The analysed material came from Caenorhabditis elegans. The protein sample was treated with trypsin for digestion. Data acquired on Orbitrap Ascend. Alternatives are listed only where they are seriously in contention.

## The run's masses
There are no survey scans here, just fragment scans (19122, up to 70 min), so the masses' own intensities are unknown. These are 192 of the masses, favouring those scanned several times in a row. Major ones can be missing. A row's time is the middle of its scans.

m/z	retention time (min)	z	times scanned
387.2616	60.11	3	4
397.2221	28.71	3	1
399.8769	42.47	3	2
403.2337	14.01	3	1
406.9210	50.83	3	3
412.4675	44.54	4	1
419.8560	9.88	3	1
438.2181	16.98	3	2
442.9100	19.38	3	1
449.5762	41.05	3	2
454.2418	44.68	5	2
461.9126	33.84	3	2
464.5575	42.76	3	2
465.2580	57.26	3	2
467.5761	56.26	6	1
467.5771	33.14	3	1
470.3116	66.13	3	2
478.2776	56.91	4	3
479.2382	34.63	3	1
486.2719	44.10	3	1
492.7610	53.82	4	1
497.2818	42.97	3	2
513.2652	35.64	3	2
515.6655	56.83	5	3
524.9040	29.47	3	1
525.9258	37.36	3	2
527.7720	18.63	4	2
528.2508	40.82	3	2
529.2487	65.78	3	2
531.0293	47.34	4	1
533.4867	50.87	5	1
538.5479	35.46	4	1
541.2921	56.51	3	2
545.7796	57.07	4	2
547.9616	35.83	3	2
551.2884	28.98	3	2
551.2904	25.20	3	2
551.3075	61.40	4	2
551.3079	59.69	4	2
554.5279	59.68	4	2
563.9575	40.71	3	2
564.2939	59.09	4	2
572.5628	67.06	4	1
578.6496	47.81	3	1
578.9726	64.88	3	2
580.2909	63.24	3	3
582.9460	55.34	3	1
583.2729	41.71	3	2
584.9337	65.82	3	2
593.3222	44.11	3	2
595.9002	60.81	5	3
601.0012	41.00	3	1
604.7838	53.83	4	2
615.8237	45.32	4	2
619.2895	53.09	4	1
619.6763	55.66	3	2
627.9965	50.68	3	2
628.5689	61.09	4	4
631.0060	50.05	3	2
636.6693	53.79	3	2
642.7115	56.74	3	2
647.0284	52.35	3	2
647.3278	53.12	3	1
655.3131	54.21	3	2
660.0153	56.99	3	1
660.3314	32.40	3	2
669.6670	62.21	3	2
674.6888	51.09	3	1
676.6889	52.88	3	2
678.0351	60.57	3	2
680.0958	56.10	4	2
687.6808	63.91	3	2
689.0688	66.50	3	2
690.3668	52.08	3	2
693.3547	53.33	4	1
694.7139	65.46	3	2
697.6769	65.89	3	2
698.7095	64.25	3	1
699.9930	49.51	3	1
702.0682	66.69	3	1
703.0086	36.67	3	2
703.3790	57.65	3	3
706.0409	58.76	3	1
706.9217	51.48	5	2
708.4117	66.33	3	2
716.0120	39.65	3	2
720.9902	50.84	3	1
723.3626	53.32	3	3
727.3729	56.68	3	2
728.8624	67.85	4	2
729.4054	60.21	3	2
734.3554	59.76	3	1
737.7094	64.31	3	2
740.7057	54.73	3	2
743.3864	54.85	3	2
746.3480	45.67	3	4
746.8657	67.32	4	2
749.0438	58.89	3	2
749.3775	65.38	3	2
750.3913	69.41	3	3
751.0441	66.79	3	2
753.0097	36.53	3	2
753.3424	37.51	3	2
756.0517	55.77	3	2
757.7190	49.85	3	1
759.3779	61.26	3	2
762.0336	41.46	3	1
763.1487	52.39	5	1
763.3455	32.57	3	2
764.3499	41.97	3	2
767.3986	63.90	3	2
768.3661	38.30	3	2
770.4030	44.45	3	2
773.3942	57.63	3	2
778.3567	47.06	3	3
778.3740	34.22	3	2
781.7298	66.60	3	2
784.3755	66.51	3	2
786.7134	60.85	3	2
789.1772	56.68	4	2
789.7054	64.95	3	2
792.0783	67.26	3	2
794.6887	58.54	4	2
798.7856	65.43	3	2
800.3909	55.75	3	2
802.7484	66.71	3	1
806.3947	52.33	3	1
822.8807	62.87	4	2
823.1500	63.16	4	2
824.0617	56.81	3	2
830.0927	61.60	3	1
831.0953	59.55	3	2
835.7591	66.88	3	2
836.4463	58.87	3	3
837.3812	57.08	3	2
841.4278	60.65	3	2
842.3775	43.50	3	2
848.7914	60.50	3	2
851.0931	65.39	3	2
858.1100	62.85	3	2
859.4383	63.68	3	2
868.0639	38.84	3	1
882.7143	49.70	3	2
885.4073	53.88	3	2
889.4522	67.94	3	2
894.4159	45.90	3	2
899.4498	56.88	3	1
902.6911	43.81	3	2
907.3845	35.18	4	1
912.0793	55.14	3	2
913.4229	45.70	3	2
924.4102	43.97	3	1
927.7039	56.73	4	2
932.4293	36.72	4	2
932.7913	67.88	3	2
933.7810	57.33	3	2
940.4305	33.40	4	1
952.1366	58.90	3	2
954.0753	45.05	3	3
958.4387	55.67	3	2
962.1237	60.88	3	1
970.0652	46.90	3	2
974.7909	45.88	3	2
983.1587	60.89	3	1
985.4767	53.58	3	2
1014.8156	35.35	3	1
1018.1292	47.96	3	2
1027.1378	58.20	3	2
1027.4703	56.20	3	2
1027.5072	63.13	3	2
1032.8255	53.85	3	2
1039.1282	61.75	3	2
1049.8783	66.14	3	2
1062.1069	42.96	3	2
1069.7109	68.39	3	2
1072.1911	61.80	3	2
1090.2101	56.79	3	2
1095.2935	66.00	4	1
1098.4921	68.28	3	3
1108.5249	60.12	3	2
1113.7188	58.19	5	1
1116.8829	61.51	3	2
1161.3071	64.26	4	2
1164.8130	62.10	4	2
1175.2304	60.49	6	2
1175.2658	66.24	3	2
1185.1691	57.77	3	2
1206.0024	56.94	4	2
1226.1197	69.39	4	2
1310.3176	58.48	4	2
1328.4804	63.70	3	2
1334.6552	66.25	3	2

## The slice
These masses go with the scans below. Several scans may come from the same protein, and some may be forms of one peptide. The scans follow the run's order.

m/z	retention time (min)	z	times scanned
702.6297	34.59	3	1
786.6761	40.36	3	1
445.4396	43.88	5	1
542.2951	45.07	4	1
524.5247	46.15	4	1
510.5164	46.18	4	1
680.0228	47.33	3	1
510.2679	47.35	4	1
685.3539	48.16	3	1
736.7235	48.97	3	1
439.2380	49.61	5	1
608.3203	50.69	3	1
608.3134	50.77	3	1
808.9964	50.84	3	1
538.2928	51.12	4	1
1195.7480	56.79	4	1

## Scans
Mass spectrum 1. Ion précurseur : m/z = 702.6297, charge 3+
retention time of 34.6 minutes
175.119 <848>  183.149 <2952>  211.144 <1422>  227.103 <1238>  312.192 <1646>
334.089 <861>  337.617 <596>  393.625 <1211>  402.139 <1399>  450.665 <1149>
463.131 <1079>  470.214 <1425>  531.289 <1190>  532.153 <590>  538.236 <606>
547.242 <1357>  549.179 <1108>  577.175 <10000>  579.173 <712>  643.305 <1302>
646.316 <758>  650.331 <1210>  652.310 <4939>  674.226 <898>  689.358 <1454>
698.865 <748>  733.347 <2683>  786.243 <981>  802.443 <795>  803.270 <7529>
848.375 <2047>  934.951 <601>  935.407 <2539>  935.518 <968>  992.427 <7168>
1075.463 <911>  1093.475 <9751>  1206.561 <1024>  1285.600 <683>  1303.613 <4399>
Annotated peaks: 175.119 -> y1 +R; 531.289 -> y4 +ENL; 646.316 -> y5 +D; 733.347 -> y6 +S; 848.375 -> y7 +D; 935.407 -> y8 +S; 992.427 -> y9 +G; 1093.475 -> y10 +T; 547.242 -> y10^2; 1206.561 -> y11 +I; 1303.613 -> y12 +P; 652.310 -> y12^2; 334.089 -> b2 +[+42.0106]-C[+57.0215]M; 463.131 -> b3 +E; 577.175 -> b4 +N; 674.226 -> b5 +P; 803.270 -> b6 +E; 1075.463 -> y10-H2O; 538.236 -> y10-H2O^2; 1285.600 -> y12-H2O; 643.305 -> y12-H2O^2; 786.243 -> b6-NH3; 549.179 -> a4; 183.149 -> PI-CO internal; 211.144 -> PI internal; 227.103 -> PE internal; 312.192 -> PIT internal
Suggested sequence: [+42.0106]-C[+57.0215]MENPEPITGSDSDENLR 85%
Protein: Condensin complex subunit dpy-26 (dpy-26, G5EGE9)

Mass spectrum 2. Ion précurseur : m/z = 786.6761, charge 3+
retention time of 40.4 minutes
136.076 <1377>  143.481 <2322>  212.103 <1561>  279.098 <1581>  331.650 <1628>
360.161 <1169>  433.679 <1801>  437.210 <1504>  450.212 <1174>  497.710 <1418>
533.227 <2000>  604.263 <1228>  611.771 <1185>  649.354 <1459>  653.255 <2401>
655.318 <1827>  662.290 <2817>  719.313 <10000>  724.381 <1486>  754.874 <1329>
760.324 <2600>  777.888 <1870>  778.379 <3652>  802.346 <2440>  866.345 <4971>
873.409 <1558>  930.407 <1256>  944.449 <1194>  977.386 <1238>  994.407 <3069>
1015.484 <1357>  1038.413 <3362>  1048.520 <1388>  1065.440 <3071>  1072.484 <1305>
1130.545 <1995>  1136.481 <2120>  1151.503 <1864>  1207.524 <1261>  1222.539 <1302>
Annotated peaks: 450.212 -> y3 +M[+15.9949]QR; 662.290 -> y5 +PD; 331.650 -> y5^2; 719.313 -> y6 +G; 360.161 -> y6^2; 866.345 -> y7 +M[+15.9949]; 433.679 -> y7^2; 994.407 -> y8 +Q; 497.710 -> y8^2; 1065.440 -> y9 +A; 533.227 -> y9^2; 1136.481 -> y10 +A; 1207.524 -> y11 +A; 604.263 -> y11^2; 279.098 -> b2 +YD; 653.255 -> b5 +PNY; 1038.413 -> b8 +EQQ; 1151.503 -> b9 +L; 1222.539 -> b10 +A; 655.318 -> y6-CH4SO; 802.346 -> y7-CH4SO; 930.407 -> y8-CH4SO; 977.386 -> y8-NH3; 1072.484 -> y10-CH4SO; 212.103 -> PN internal; 760.324 -> PNYEQQ internal; 136.076 -> Y immonium
Suggested sequence: YDPNYEQQLAAAQM[+15.9949]GPDM[+15.9949]QR 99%
Protein: Condensin complex subunit dpy-26 (dpy-26, G5EGE9)

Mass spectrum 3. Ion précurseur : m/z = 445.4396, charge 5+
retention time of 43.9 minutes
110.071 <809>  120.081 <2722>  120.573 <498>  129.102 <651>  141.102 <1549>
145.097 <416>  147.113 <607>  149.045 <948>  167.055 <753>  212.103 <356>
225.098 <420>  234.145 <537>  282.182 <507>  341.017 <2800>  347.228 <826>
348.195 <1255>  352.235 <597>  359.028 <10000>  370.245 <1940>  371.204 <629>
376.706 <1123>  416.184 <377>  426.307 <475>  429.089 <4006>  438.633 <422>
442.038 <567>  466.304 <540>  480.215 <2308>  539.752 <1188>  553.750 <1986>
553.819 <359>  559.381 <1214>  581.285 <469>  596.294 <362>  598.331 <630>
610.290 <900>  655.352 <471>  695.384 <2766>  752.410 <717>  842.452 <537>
Annotated peaks: 147.113 -> y1 +K; 234.145 -> y2 +S; 371.204 -> y3 +H; 598.331 -> y5 +NI; 695.384 -> y6 +P; 348.195 -> y6^2; 842.452 -> y7 +F; 370.245 -> b3 +[+57.0215]-KLA; 553.819 -> b10^2; 129.102 -> y1-H2O; 282.182 -> b2-NH3; 141.102 -> b2-H2O^2; 352.235 -> b3-H2O; 466.304 -> b4-NH3; 442.038 -> precursor-NH3^5; 110.071 -> H immonium; 120.081 -> F immonium
Suggested sequence: [+57.0215]-KLALTASHINQM[+15.9949]FPNIHSK 30%
Protein: Condensin complex subunit dpy-26 (dpy-26, G5EGE9), if the peptide is right

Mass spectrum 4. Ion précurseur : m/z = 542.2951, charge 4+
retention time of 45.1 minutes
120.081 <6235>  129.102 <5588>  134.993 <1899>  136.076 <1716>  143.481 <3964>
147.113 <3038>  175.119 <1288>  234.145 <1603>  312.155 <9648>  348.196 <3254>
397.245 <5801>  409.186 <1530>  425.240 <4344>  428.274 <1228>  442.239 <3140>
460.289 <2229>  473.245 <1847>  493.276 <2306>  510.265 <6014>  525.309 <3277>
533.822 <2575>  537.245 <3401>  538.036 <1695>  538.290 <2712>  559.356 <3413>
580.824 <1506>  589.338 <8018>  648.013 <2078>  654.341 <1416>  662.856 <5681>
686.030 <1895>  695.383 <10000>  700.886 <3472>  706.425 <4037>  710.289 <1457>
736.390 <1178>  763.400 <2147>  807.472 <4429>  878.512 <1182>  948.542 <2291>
Annotated peaks: 147.113 -> y1 +K; 234.145 -> y2 +S; 695.383 -> y6; 348.196 -> y6^2; 510.265 -> y18^4; 525.309 -> b10^2; 589.338 -> b11^2 +Q; 662.856 -> b12^2 +M[+15.9949]; 442.239 -> b12^3; 736.390 -> b13^2 +F; 129.102 -> y1-H2O; 580.824 -> b11-NH3^2; 654.341 -> b12-NH3^2; 538.036 -> precursor-NH3^4; 120.081 -> F immonium; 538.290 -> precursor-NH3^4 M+1
Suggested sequence: KLALTASHINQM[+15.9949]FPNIHSK 90%
Protein: Condensin complex subunit dpy-26 (dpy-26, G5EGE9)

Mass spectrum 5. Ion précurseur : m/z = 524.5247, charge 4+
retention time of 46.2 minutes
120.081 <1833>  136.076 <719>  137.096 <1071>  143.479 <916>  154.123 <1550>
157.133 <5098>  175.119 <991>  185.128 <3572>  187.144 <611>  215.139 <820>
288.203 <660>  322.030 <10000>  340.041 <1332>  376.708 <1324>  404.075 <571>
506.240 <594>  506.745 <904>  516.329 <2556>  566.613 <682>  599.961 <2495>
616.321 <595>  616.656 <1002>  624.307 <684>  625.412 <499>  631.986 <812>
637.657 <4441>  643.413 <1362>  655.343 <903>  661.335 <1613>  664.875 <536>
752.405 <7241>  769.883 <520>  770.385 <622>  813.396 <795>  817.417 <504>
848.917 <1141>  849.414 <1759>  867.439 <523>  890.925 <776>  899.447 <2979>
Annotated peaks: 752.405 -> y6; 376.708 -> y6^2; 769.883 -> y12^2; 813.396 -> y13^2 +S; 848.917 -> y14^2 +A; 899.447 -> y15^2 +T; 599.961 -> y15^3; 637.657 -> y16^3 +L; 661.335 -> y17^3 +A; 185.128 -> b2 +LA; 867.439 -> y15-CH4SO^2; 890.925 -> y15-NH3^2; 157.133 -> a2; 187.144 -> LT-CO internal; 215.139 -> LT internal; 120.081 -> F immonium; 770.385 -> y12^2 M+1; 849.414 -> y14^2 M+1
Suggested sequence: LALTASHINQM[+15.9949]FPNIH[+57.0215]SK 30%; else LALTASHINQM[+15.9949]FPNIHSK[+57.0215] 5%
Protein: Condensin complex subunit dpy-26 (dpy-26, G5EGE9), if the peptide is right

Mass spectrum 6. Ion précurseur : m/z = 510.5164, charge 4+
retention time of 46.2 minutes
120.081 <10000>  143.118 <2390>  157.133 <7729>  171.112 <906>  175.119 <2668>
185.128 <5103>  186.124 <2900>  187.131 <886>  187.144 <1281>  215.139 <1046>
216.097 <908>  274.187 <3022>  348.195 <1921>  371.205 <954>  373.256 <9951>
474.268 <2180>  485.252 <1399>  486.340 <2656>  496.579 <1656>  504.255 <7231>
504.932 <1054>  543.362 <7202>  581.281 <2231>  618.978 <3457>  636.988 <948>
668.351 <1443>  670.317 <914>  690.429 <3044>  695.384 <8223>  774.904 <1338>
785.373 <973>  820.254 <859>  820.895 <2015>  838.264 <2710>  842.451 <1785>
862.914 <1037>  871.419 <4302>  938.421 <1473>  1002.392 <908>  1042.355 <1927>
Annotated peaks: 371.205 -> y3 +HSK; 695.384 -> y6 +PNI; 348.195 -> y6^2; 842.451 -> y7 +F; 785.373 -> y13^2; 820.895 -> y14^2 +A; 871.419 -> y15^2 +T; 581.281 -> y15^3; 618.978 -> y16^3 +L; 185.128 -> b2 +LA; 862.914 -> y15-NH3^2; 157.133 -> a2; 187.144 -> LT-CO internal; 215.139 -> LT internal; 120.081 -> F immonium
Suggested sequence: LALTASHIN[+0.9840]QM[+15.9949]FPNIHSK 55%; else LALTASHINQ[+0.9840]M[+15.9949]FPNIHSK 30%
Protein: Condensin complex subunit dpy-26 (dpy-26, G5EGE9)

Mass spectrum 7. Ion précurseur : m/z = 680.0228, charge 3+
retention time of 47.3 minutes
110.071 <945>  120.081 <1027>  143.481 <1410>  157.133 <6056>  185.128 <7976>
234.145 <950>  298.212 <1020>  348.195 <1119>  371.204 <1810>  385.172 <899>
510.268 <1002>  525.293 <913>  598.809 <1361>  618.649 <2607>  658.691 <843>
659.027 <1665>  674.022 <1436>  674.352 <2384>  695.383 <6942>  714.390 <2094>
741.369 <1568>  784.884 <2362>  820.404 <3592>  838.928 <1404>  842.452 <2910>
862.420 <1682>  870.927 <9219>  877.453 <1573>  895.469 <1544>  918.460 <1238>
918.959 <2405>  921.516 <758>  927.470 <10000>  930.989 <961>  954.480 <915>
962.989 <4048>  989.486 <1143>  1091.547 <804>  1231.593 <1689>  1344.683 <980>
Against scan 4, this peptide measures about 128.10 Da lighter. The peaks in common include that scan's y2, y6 and y6^2. Moved by the same mass, divided by the ion's charge: scan 4's b11^2 to 525.293 (b10^2 here), b12^2 to 598.809 (b11^2 here).
Annotated peaks: 234.145 -> y2 +SK; 371.204 -> y3 +H; 695.383 -> y6 +PNI; 348.195 -> y6^2; 842.452 -> y7 +F; 989.486 -> y8 +M[+15.9949]; 1231.593 -> y10 +NQ; 1344.683 -> y11 +I; 741.369 -> y12^2 +H; 784.884 -> y13^2 +S; 820.404 -> y14^2 +A; 870.927 -> y15^2 +T; 927.470 -> y16^2 +L; 618.649 -> y16^3; 962.989 -> y17^2 +A; 185.128 -> b2 +LA; 298.212 -> b3 +L; 921.516 -> b9; 525.293 -> b10^2 +Q; 598.809 -> b11^2 +M[+15.9949]; 838.928 -> y15-CH4SO^2; 862.420 -> y15-NH3^2; 895.469 -> y16-CH4SO^2; 918.460 -> y16-H2O^2; 918.959 -> y16-NH3^2; 930.989 -> y17-CH4SO^2; 954.480 -> y17-NH3^2; 157.133 -> a2; 658.691 -> precursor-CH4SO^3; 674.022 -> precursor-H2O^3; 674.352 -> precursor-NH3^3; 110.071 -> H immonium; 120.081 -> F immonium; 659.027 -> precursor-CH4SO^3 M+1
Suggested sequence: LALTASHINQM[+15.9949]FPNIHSK 99%
Protein: Condensin complex subunit dpy-26 (dpy-26, G5EGE9)

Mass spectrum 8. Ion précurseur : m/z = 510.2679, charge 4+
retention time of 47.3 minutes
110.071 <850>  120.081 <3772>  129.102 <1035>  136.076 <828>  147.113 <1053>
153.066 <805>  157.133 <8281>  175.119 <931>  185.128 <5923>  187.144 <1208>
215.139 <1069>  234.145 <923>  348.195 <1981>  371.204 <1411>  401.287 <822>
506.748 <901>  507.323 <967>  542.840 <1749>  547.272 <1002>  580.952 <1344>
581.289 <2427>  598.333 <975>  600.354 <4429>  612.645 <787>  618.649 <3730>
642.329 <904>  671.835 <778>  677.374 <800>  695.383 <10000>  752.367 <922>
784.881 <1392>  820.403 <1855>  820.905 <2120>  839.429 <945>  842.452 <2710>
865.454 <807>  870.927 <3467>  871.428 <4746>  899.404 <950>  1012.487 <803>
The same neutral mass as scan 7, at another charge and at about the same time. The peaks in common include scan 7's y3, y6, y6^2, y7, y13^2, y14^2, y15^2 and y16^3.
Annotated peaks: 147.113 -> y1 +K; 234.145 -> y2 +S; 371.204 -> y3 +H; 598.333 -> y5 +NI; 695.383 -> y6 +P; 348.195 -> y6^2; 842.452 -> y7 +F; 784.881 -> y13^2; 820.403 -> y14^2 +A; 547.272 -> y14^3; 870.927 -> y15^2 +T; 580.952 -> y15^3; 618.649 -> y16^3 +L; 642.329 -> y17^3 +A; 185.128 -> b2 +LA; 129.102 -> y1-H2O; 677.374 -> y6-H2O; 157.133 -> a2; 187.144 -> LT-CO internal; 215.139 -> LT internal; 110.071 -> H immonium; 120.081 -> F immonium; 581.289 -> y15^3 M+1; 820.905 -> y14^2 M+1; 871.428 -> y15^2 M+1
Suggested sequence: LALTASHINQM[+15.9949]FPNIHSK 99%
Protein: Condensin complex subunit dpy-26 (dpy-26, G5EGE9)

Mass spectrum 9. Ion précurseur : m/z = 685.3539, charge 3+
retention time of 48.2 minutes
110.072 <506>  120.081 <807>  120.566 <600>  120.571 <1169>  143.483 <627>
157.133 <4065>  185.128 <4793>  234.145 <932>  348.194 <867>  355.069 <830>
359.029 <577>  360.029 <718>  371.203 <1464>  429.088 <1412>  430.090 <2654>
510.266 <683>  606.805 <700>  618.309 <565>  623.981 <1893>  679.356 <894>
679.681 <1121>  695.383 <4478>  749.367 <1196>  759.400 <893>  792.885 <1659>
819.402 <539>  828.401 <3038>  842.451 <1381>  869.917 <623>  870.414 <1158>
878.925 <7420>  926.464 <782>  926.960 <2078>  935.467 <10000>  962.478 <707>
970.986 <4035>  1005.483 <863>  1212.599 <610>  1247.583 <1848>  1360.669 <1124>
Against scan 7, the neutral mass is about 15.99 Da heavier. The peaks in common include scan 7's b2, y2, y3, y6, y6^2 and y7. Shifted by that mass, divided by the ion's charge: that scan's b11^2 to 606.805, y8 to 1005.483, y10 to 1247.583, y11 to 1360.669, y12^2 to 749.367.
Annotated peaks: 234.145 -> y2 +SK; 371.203 -> y3 +H; 695.383 -> y6 +PNI; 348.194 -> y6^2; 842.451 -> y7 +F; 1005.483 -> y8 +M[+31.9898]; 1247.583 -> y10 +NQ; 1360.669 -> y11 +I; 749.367 -> y12^2 +H; 792.885 -> y13^2 +S; 828.401 -> y14^2 +A; 878.925 -> y15^2 +T; 935.467 -> y16^2 +L; 623.981 -> y16^3; 970.986 -> y17^2 +A; 185.128 -> b2 +LA; 1212.599 -> b11; 606.805 -> b11^2; 819.402 -> y14-H2O^2; 869.917 -> y15-H2O^2; 870.414 -> y15-NH3^2; 926.464 -> y16-H2O^2; 926.960 -> y16-NH3^2; 962.478 -> y17-NH3^2; 157.133 -> a2; 679.356 -> precursor-H2O^3; 679.681 -> precursor-NH3^3; 110.072 -> H immonium; 120.081 -> F immonium
Suggested sequence: LALTASHINQM[+31.9898]FPNIHSK 90%
Protein: Condensin complex subunit dpy-26 (dpy-26, G5EGE9)

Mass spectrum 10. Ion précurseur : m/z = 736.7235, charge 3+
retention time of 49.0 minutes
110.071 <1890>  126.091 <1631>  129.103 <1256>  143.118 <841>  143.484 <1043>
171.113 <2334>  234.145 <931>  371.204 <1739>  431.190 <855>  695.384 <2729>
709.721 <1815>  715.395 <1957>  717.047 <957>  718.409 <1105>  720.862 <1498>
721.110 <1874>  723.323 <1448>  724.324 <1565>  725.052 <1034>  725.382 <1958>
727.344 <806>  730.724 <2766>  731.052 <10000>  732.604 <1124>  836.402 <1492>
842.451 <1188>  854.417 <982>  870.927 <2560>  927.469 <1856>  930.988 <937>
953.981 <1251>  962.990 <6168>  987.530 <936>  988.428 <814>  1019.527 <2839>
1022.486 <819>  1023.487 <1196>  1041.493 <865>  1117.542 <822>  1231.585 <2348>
Compared with scan 7, the neutral mass is about 170.10 Da heavier. Shared peaks include that scan's y2, y3, y6, y7, y10, y15^2, y16^2 and y17^2.
Annotated peaks: 234.145 -> y2 +SK; 371.204 -> y3 +H; 695.384 -> y6 +PNI; 842.451 -> y7 +F; 1117.542 -> y9 +QM[+15.9949]; 1231.585 -> y10 +N; 870.927 -> y15^2; 927.469 -> y16^2 +L; 962.990 -> y17^2 +A; 1019.527 -> y18^2 +L; 171.113 -> b1 +[+42.0106]-K; 129.103 -> y1-H2O; 930.988 -> y17-CH4SO^2; 953.981 -> y17-H2O^2; 987.530 -> y18-CH4SO^2; 143.118 -> a1; 715.395 -> precursor-CH4SO^3; 730.724 -> precursor-H2O^3; 731.052 -> precursor-NH3^3; 110.071 -> H immonium
Suggested sequence: [+42.0106]-KLALTASHINQM[+15.9949]FPNIHSK 70%; else K[+42.0106]LALTASHINQM[+15.9949]FPNIHSK 20%
Protein: Condensin complex subunit dpy-26 (dpy-26, G5EGE9)

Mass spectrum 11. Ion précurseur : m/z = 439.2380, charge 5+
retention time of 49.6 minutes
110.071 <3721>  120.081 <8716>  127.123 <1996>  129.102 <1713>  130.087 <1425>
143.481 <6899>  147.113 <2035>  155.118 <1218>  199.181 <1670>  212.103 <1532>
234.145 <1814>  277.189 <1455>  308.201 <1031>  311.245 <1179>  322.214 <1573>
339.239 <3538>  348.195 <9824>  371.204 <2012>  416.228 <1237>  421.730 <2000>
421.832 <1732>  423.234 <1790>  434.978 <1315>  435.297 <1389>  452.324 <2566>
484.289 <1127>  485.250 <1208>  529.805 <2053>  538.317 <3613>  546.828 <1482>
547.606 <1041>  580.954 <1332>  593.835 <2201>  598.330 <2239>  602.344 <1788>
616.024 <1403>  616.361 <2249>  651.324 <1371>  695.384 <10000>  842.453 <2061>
Against scan 4, this peptide measures about 26.00 Da heavier. Shared peaks include scan 4's y1, y2, y6 and y6^2. Shifted by that mass, divided by the ion's charge: that scan's b10^2 to 538.317, b11^2 to 602.344.
Annotated peaks: 147.113 -> y1 +K; 234.145 -> y2 +S; 371.204 -> y3 +H; 484.289 -> y4 +I; 598.330 -> y5 +N; 695.384 -> y6 +P; 348.195 -> y6^2; 842.453 -> y7 +F; 421.730 -> y7^2; 580.954 -> y15^3; 155.118 -> b1 +[+26.0157]-K; 339.239 -> b3 +LA; 452.324 -> b4 +L; 277.189 -> b5^2 +T; 538.317 -> b10^2; 602.344 -> b11^2 +Q; 129.102 -> y1-H2O; 130.087 -> y1-NH3; 322.214 -> b3-NH3; 435.297 -> b4-NH3; 529.805 -> b10-NH3^2; 593.835 -> b11-NH3^2; 127.123 -> a1; 311.245 -> a3; 212.103 -> PN internal; 110.071 -> H immonium; 120.081 -> F immonium
Suggested sequence: [+26.0157]-KLALTASHINQM[+15.9949]FPNIHSK 90%
Protein: Condensin complex subunit dpy-26 (dpy-26, G5EGE9)

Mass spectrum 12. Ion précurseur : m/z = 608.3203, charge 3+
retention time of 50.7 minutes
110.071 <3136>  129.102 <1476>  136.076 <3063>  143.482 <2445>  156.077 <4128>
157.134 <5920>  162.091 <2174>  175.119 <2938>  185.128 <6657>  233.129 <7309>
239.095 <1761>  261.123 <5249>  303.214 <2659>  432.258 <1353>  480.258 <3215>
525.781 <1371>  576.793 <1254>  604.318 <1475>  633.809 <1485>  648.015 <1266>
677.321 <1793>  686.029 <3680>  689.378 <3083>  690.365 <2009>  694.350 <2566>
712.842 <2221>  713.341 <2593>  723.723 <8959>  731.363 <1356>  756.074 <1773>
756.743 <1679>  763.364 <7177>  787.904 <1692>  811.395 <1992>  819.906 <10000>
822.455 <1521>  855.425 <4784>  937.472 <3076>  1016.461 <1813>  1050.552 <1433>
Compared with scan 8, the neutral mass is about 215.10 Da lighter. The peaks in common include scan 8's b2. Shifted by that mass, divided by the ion's charge: scan 8's y13^2 to 677.321 (y11^2 here), y14^2 to 712.842 (y12^2 here), y15^2 to 763.364 (y13^2 here).
Annotated peaks: 156.077 -> y1 +H; 480.258 -> y4 +PNI; 1016.461 -> y8; 633.809 -> y10^2 +HI; 677.321 -> y11^2 +S; 712.842 -> y12^2 +A; 763.364 -> y13^2 +T; 819.906 -> y14^2 +L; 855.425 -> y15^2 +A; 185.128 -> b2 +LA; 731.363 -> y13-CH4SO^2; 787.904 -> y14-CH4SO^2; 811.395 -> y14-NH3^2; 157.134 -> a2; 110.071 -> H immonium; 713.341 -> y12^2 M+1
Suggested sequence: LALTASHINQM[+15.9949]FPNIH 90%
Protein: Condensin complex subunit dpy-26 (dpy-26, G5EGE9)

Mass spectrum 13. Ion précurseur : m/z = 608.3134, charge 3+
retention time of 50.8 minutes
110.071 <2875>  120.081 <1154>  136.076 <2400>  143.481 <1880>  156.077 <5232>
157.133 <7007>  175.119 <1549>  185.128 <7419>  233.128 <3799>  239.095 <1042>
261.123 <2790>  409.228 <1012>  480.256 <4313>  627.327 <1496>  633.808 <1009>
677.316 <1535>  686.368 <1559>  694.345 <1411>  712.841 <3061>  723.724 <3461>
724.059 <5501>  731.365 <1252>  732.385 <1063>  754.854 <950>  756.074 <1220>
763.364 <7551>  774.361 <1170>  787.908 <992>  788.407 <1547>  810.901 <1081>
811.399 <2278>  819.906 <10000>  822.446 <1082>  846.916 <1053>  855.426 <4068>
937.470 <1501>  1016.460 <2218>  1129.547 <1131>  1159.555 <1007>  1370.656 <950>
Same precursor as scan 12 and at about the same time. Recurring here: scan 12's y4, y8, y10^2, y11^2, y12^2, y13^2, y14^2 and y15^2.
Annotated peaks: 156.077 -> y1 +H; 480.256 -> y4 +PNI; 627.327 -> y5 +F; 774.361 -> y6 +M[+15.9949]; 1016.460 -> y8 +NQ; 1129.547 -> y9 +I; 633.808 -> y10^2 +H; 677.316 -> y11^2 +S; 712.841 -> y12^2 +A; 763.364 -> y13^2 +T; 819.906 -> y14^2 +L; 855.426 -> y15^2 +A; 185.128 -> b2 +LA; 731.365 -> y13-CH4SO^2; 754.854 -> y13-NH3^2; 787.908 -> y14-CH4SO^2; 810.901 -> y14-H2O^2; 811.399 -> y14-NH3^2; 846.916 -> y15-NH3^2; 157.133 -> a2; 110.071 -> H immonium; 120.081 -> F immonium; 788.407 -> y14-CH4SO^2 M+1
Suggested sequence: LALTASHINQM[+15.9949]FPNIH 99%
Protein: Condensin complex subunit dpy-26 (dpy-26, G5EGE9)

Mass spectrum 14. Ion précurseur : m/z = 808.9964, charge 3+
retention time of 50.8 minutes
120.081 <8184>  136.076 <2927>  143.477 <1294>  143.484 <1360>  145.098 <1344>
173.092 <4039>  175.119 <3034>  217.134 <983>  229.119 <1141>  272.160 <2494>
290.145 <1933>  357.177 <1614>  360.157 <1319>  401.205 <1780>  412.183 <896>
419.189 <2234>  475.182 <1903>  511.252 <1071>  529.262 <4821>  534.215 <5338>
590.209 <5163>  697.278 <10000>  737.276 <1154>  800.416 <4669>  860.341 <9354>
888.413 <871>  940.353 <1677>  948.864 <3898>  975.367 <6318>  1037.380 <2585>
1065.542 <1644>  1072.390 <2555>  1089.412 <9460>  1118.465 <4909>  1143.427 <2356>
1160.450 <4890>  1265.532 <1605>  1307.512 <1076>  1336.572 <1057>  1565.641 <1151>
Annotated peaks: 175.119 -> y1 +R; 290.145 -> y2 +D; 419.189 -> y3 +E; 534.215 -> y4 +D; 697.278 -> y5 +Y; 860.341 -> y6 +Y; 975.367 -> y7 +D; 1089.412 -> y8 +N; 1160.450 -> y9 +A; 1307.512 -> y10 +F; 948.864 -> y15^2; 173.092 -> b2 +TA; 272.160 -> b3 +V; 401.205 -> b4 +E; 529.262 -> b5 +Q; 888.413 -> b8 +PFD; 1118.465 -> b10 +DD; 1265.532 -> b11 +F; 1336.572 -> b12 +A; 1565.641 -> b14 +ND; 1072.390 -> y8-NH3; 1143.427 -> y9-NH3; 940.353 -> y15-NH3^2; 511.252 -> b5-H2O; 145.098 -> a2; 229.119 -> VE internal; 357.177 -> VEQ internal; 360.157 -> PFD internal; 475.182 -> PFDD internal; 590.209 -> PFDDD internal; 737.276 -> PFDDDF internal; 120.081 -> F immonium; 136.076 -> Y immonium
Suggested sequence: TAVEQPFDDDFANDYYDEDR 99%
Protein: Condensin complex subunit dpy-26 (dpy-26, G5EGE9)

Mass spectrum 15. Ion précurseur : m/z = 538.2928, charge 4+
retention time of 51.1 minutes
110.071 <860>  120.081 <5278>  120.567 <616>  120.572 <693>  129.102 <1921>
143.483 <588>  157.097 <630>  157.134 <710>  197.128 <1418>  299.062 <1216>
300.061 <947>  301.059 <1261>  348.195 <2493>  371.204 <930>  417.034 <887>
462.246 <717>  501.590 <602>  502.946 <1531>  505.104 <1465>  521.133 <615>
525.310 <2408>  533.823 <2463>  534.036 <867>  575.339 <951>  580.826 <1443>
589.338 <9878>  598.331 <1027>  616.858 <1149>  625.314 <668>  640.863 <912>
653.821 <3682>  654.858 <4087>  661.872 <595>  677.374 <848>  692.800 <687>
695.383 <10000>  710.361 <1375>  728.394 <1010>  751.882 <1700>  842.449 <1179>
Relative to scan 4, this peptide measures about 16.01 Da lighter. Shared peaks include that scan's b10^2, b11^2, y6 and y6^2. Shifted by that mass, divided by the ion's charge: scan 4's b12^2 to 654.858, b13^2 to 728.394.
Annotated peaks: 371.204 -> y3 +HSK; 598.331 -> y5 +NI; 695.383 -> y6 +P; 348.195 -> y6^2; 842.449 -> y7 +F; 525.310 -> b10^2; 589.338 -> b11^2 +Q; 654.858 -> b12^2 +M; 728.394 -> b13^2 +F; 129.102 -> y1-H2O; 677.374 -> y6-H2O; 580.826 -> b11-NH3^2; 534.036 -> precursor-NH3^4; 462.246 -> PNIH internal; 110.071 -> H immonium; 120.081 -> F immonium
Suggested sequence: KLALTASHINQMFPNIHSK 90%
Protein: Condensin complex subunit dpy-26 (dpy-26, G5EGE9)

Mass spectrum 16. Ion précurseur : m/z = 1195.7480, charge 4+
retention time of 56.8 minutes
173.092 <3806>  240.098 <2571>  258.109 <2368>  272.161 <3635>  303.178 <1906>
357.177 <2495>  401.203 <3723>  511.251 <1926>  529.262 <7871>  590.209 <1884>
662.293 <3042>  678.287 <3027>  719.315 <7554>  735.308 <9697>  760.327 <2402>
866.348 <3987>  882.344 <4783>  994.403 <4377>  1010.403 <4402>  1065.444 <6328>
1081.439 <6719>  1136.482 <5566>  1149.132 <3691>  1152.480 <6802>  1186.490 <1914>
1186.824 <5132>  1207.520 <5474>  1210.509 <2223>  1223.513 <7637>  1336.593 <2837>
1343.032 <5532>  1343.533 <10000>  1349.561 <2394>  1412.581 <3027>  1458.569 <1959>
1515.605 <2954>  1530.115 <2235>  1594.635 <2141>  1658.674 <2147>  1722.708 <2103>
Annotated peaks: 303.178 -> y2 +QR; 678.287 -> y5 +PDM[+31.9898]; 735.308 -> y6 +G; 882.344 -> y7 +M[+15.9949]; 1010.403 -> y8 +Q; 1081.439 -> y9 +A; 1152.480 -> y10 +A; 1223.513 -> y11 +A; 173.092 -> b2 +TA; 272.161 -> b3 +V; 401.203 -> b4 +E; 529.262 -> b5 +Q; 1343.032 -> b22^2; 1530.115 -> b25^2 +PNY; 1594.635 -> b26^2 +E; 1658.674 -> b27^2 +Q; 511.251 -> b5-H2O; 240.098 -> EQ-H2O internal; 258.109 -> EQ internal; 357.177 -> VEQ internal; 590.209 -> PFDDD internal; 760.327 -> PNYEQQ internal; 1343.533 -> b22^2 M+1
Suggested sequence: TAVEQPFDDDFANDYYDEDRYDPNYEQQLAAAQM[+15.9949]GPDM[+31.9898]QR 40%
Protein: Condensin complex subunit dpy-26 (dpy-26, G5EGE9), if the peptide is right

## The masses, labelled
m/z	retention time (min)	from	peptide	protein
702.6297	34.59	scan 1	[+42.0106]-C[+57.0215]MENPEPITGSDSDENLR	dpy-26
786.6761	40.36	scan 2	YDPNYEQQLAAAQM[+15.9949]GPDM[+15.9949]QR	dpy-26
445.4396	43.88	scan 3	[+57.0215]-KLALTASHINQM[+15.9949]FPNIHSK (only a guess)	dpy-26, if the peptide is right
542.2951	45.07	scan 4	KLALTASHINQM[+15.9949]FPNIHSK	dpy-26
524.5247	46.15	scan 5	LALTASHINQM[+15.9949]FPNIH[+57.0215]SK (only a guess)	dpy-26, if the peptide is right
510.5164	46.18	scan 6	LALTASHIN[+0.9840]QM[+15.9949]FPNIHSK (site uncertain)	dpy-26
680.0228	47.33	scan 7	LALTASHINQM[+15.9949]FPNIHSK	dpy-26
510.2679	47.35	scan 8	LALTASHINQM[+15.9949]FPNIHSK	dpy-26
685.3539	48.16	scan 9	LALTASHINQM[+31.9898]FPNIHSK	dpy-26
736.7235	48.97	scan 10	[+42.0106]-KLALTASHINQM[+15.9949]FPNIHSK (site uncertain)	dpy-26
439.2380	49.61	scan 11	[+26.0157]-KLALTASHINQM[+15.9949]FPNIHSK	dpy-26
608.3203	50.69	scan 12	LALTASHINQM[+15.9949]FPNIH	dpy-26
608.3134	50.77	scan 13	LALTASHINQM[+15.9949]FPNIH	dpy-26
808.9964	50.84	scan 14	TAVEQPFDDDFANDYYDEDR	dpy-26
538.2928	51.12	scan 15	KLALTASHINQMFPNIHSK	dpy-26
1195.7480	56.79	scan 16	TAVEQPFDDDFANDYYDEDRYDPNYEQQLAAAQM[+15.9949]GPDM[+31.9898]QR (only a guess)	dpy-26, if the peptide is right

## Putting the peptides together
- Scans 1, 2, 4, 6, 7, 8, 9, 10, 11, 12, 13, 14 and 15: 6 peptides of Condensin complex subunit dpy-26 (dpy-26, G5EGE9). These scans cover residues 900-976 of its 1263 residues. Scans 3, 5 and 16 may belong here too.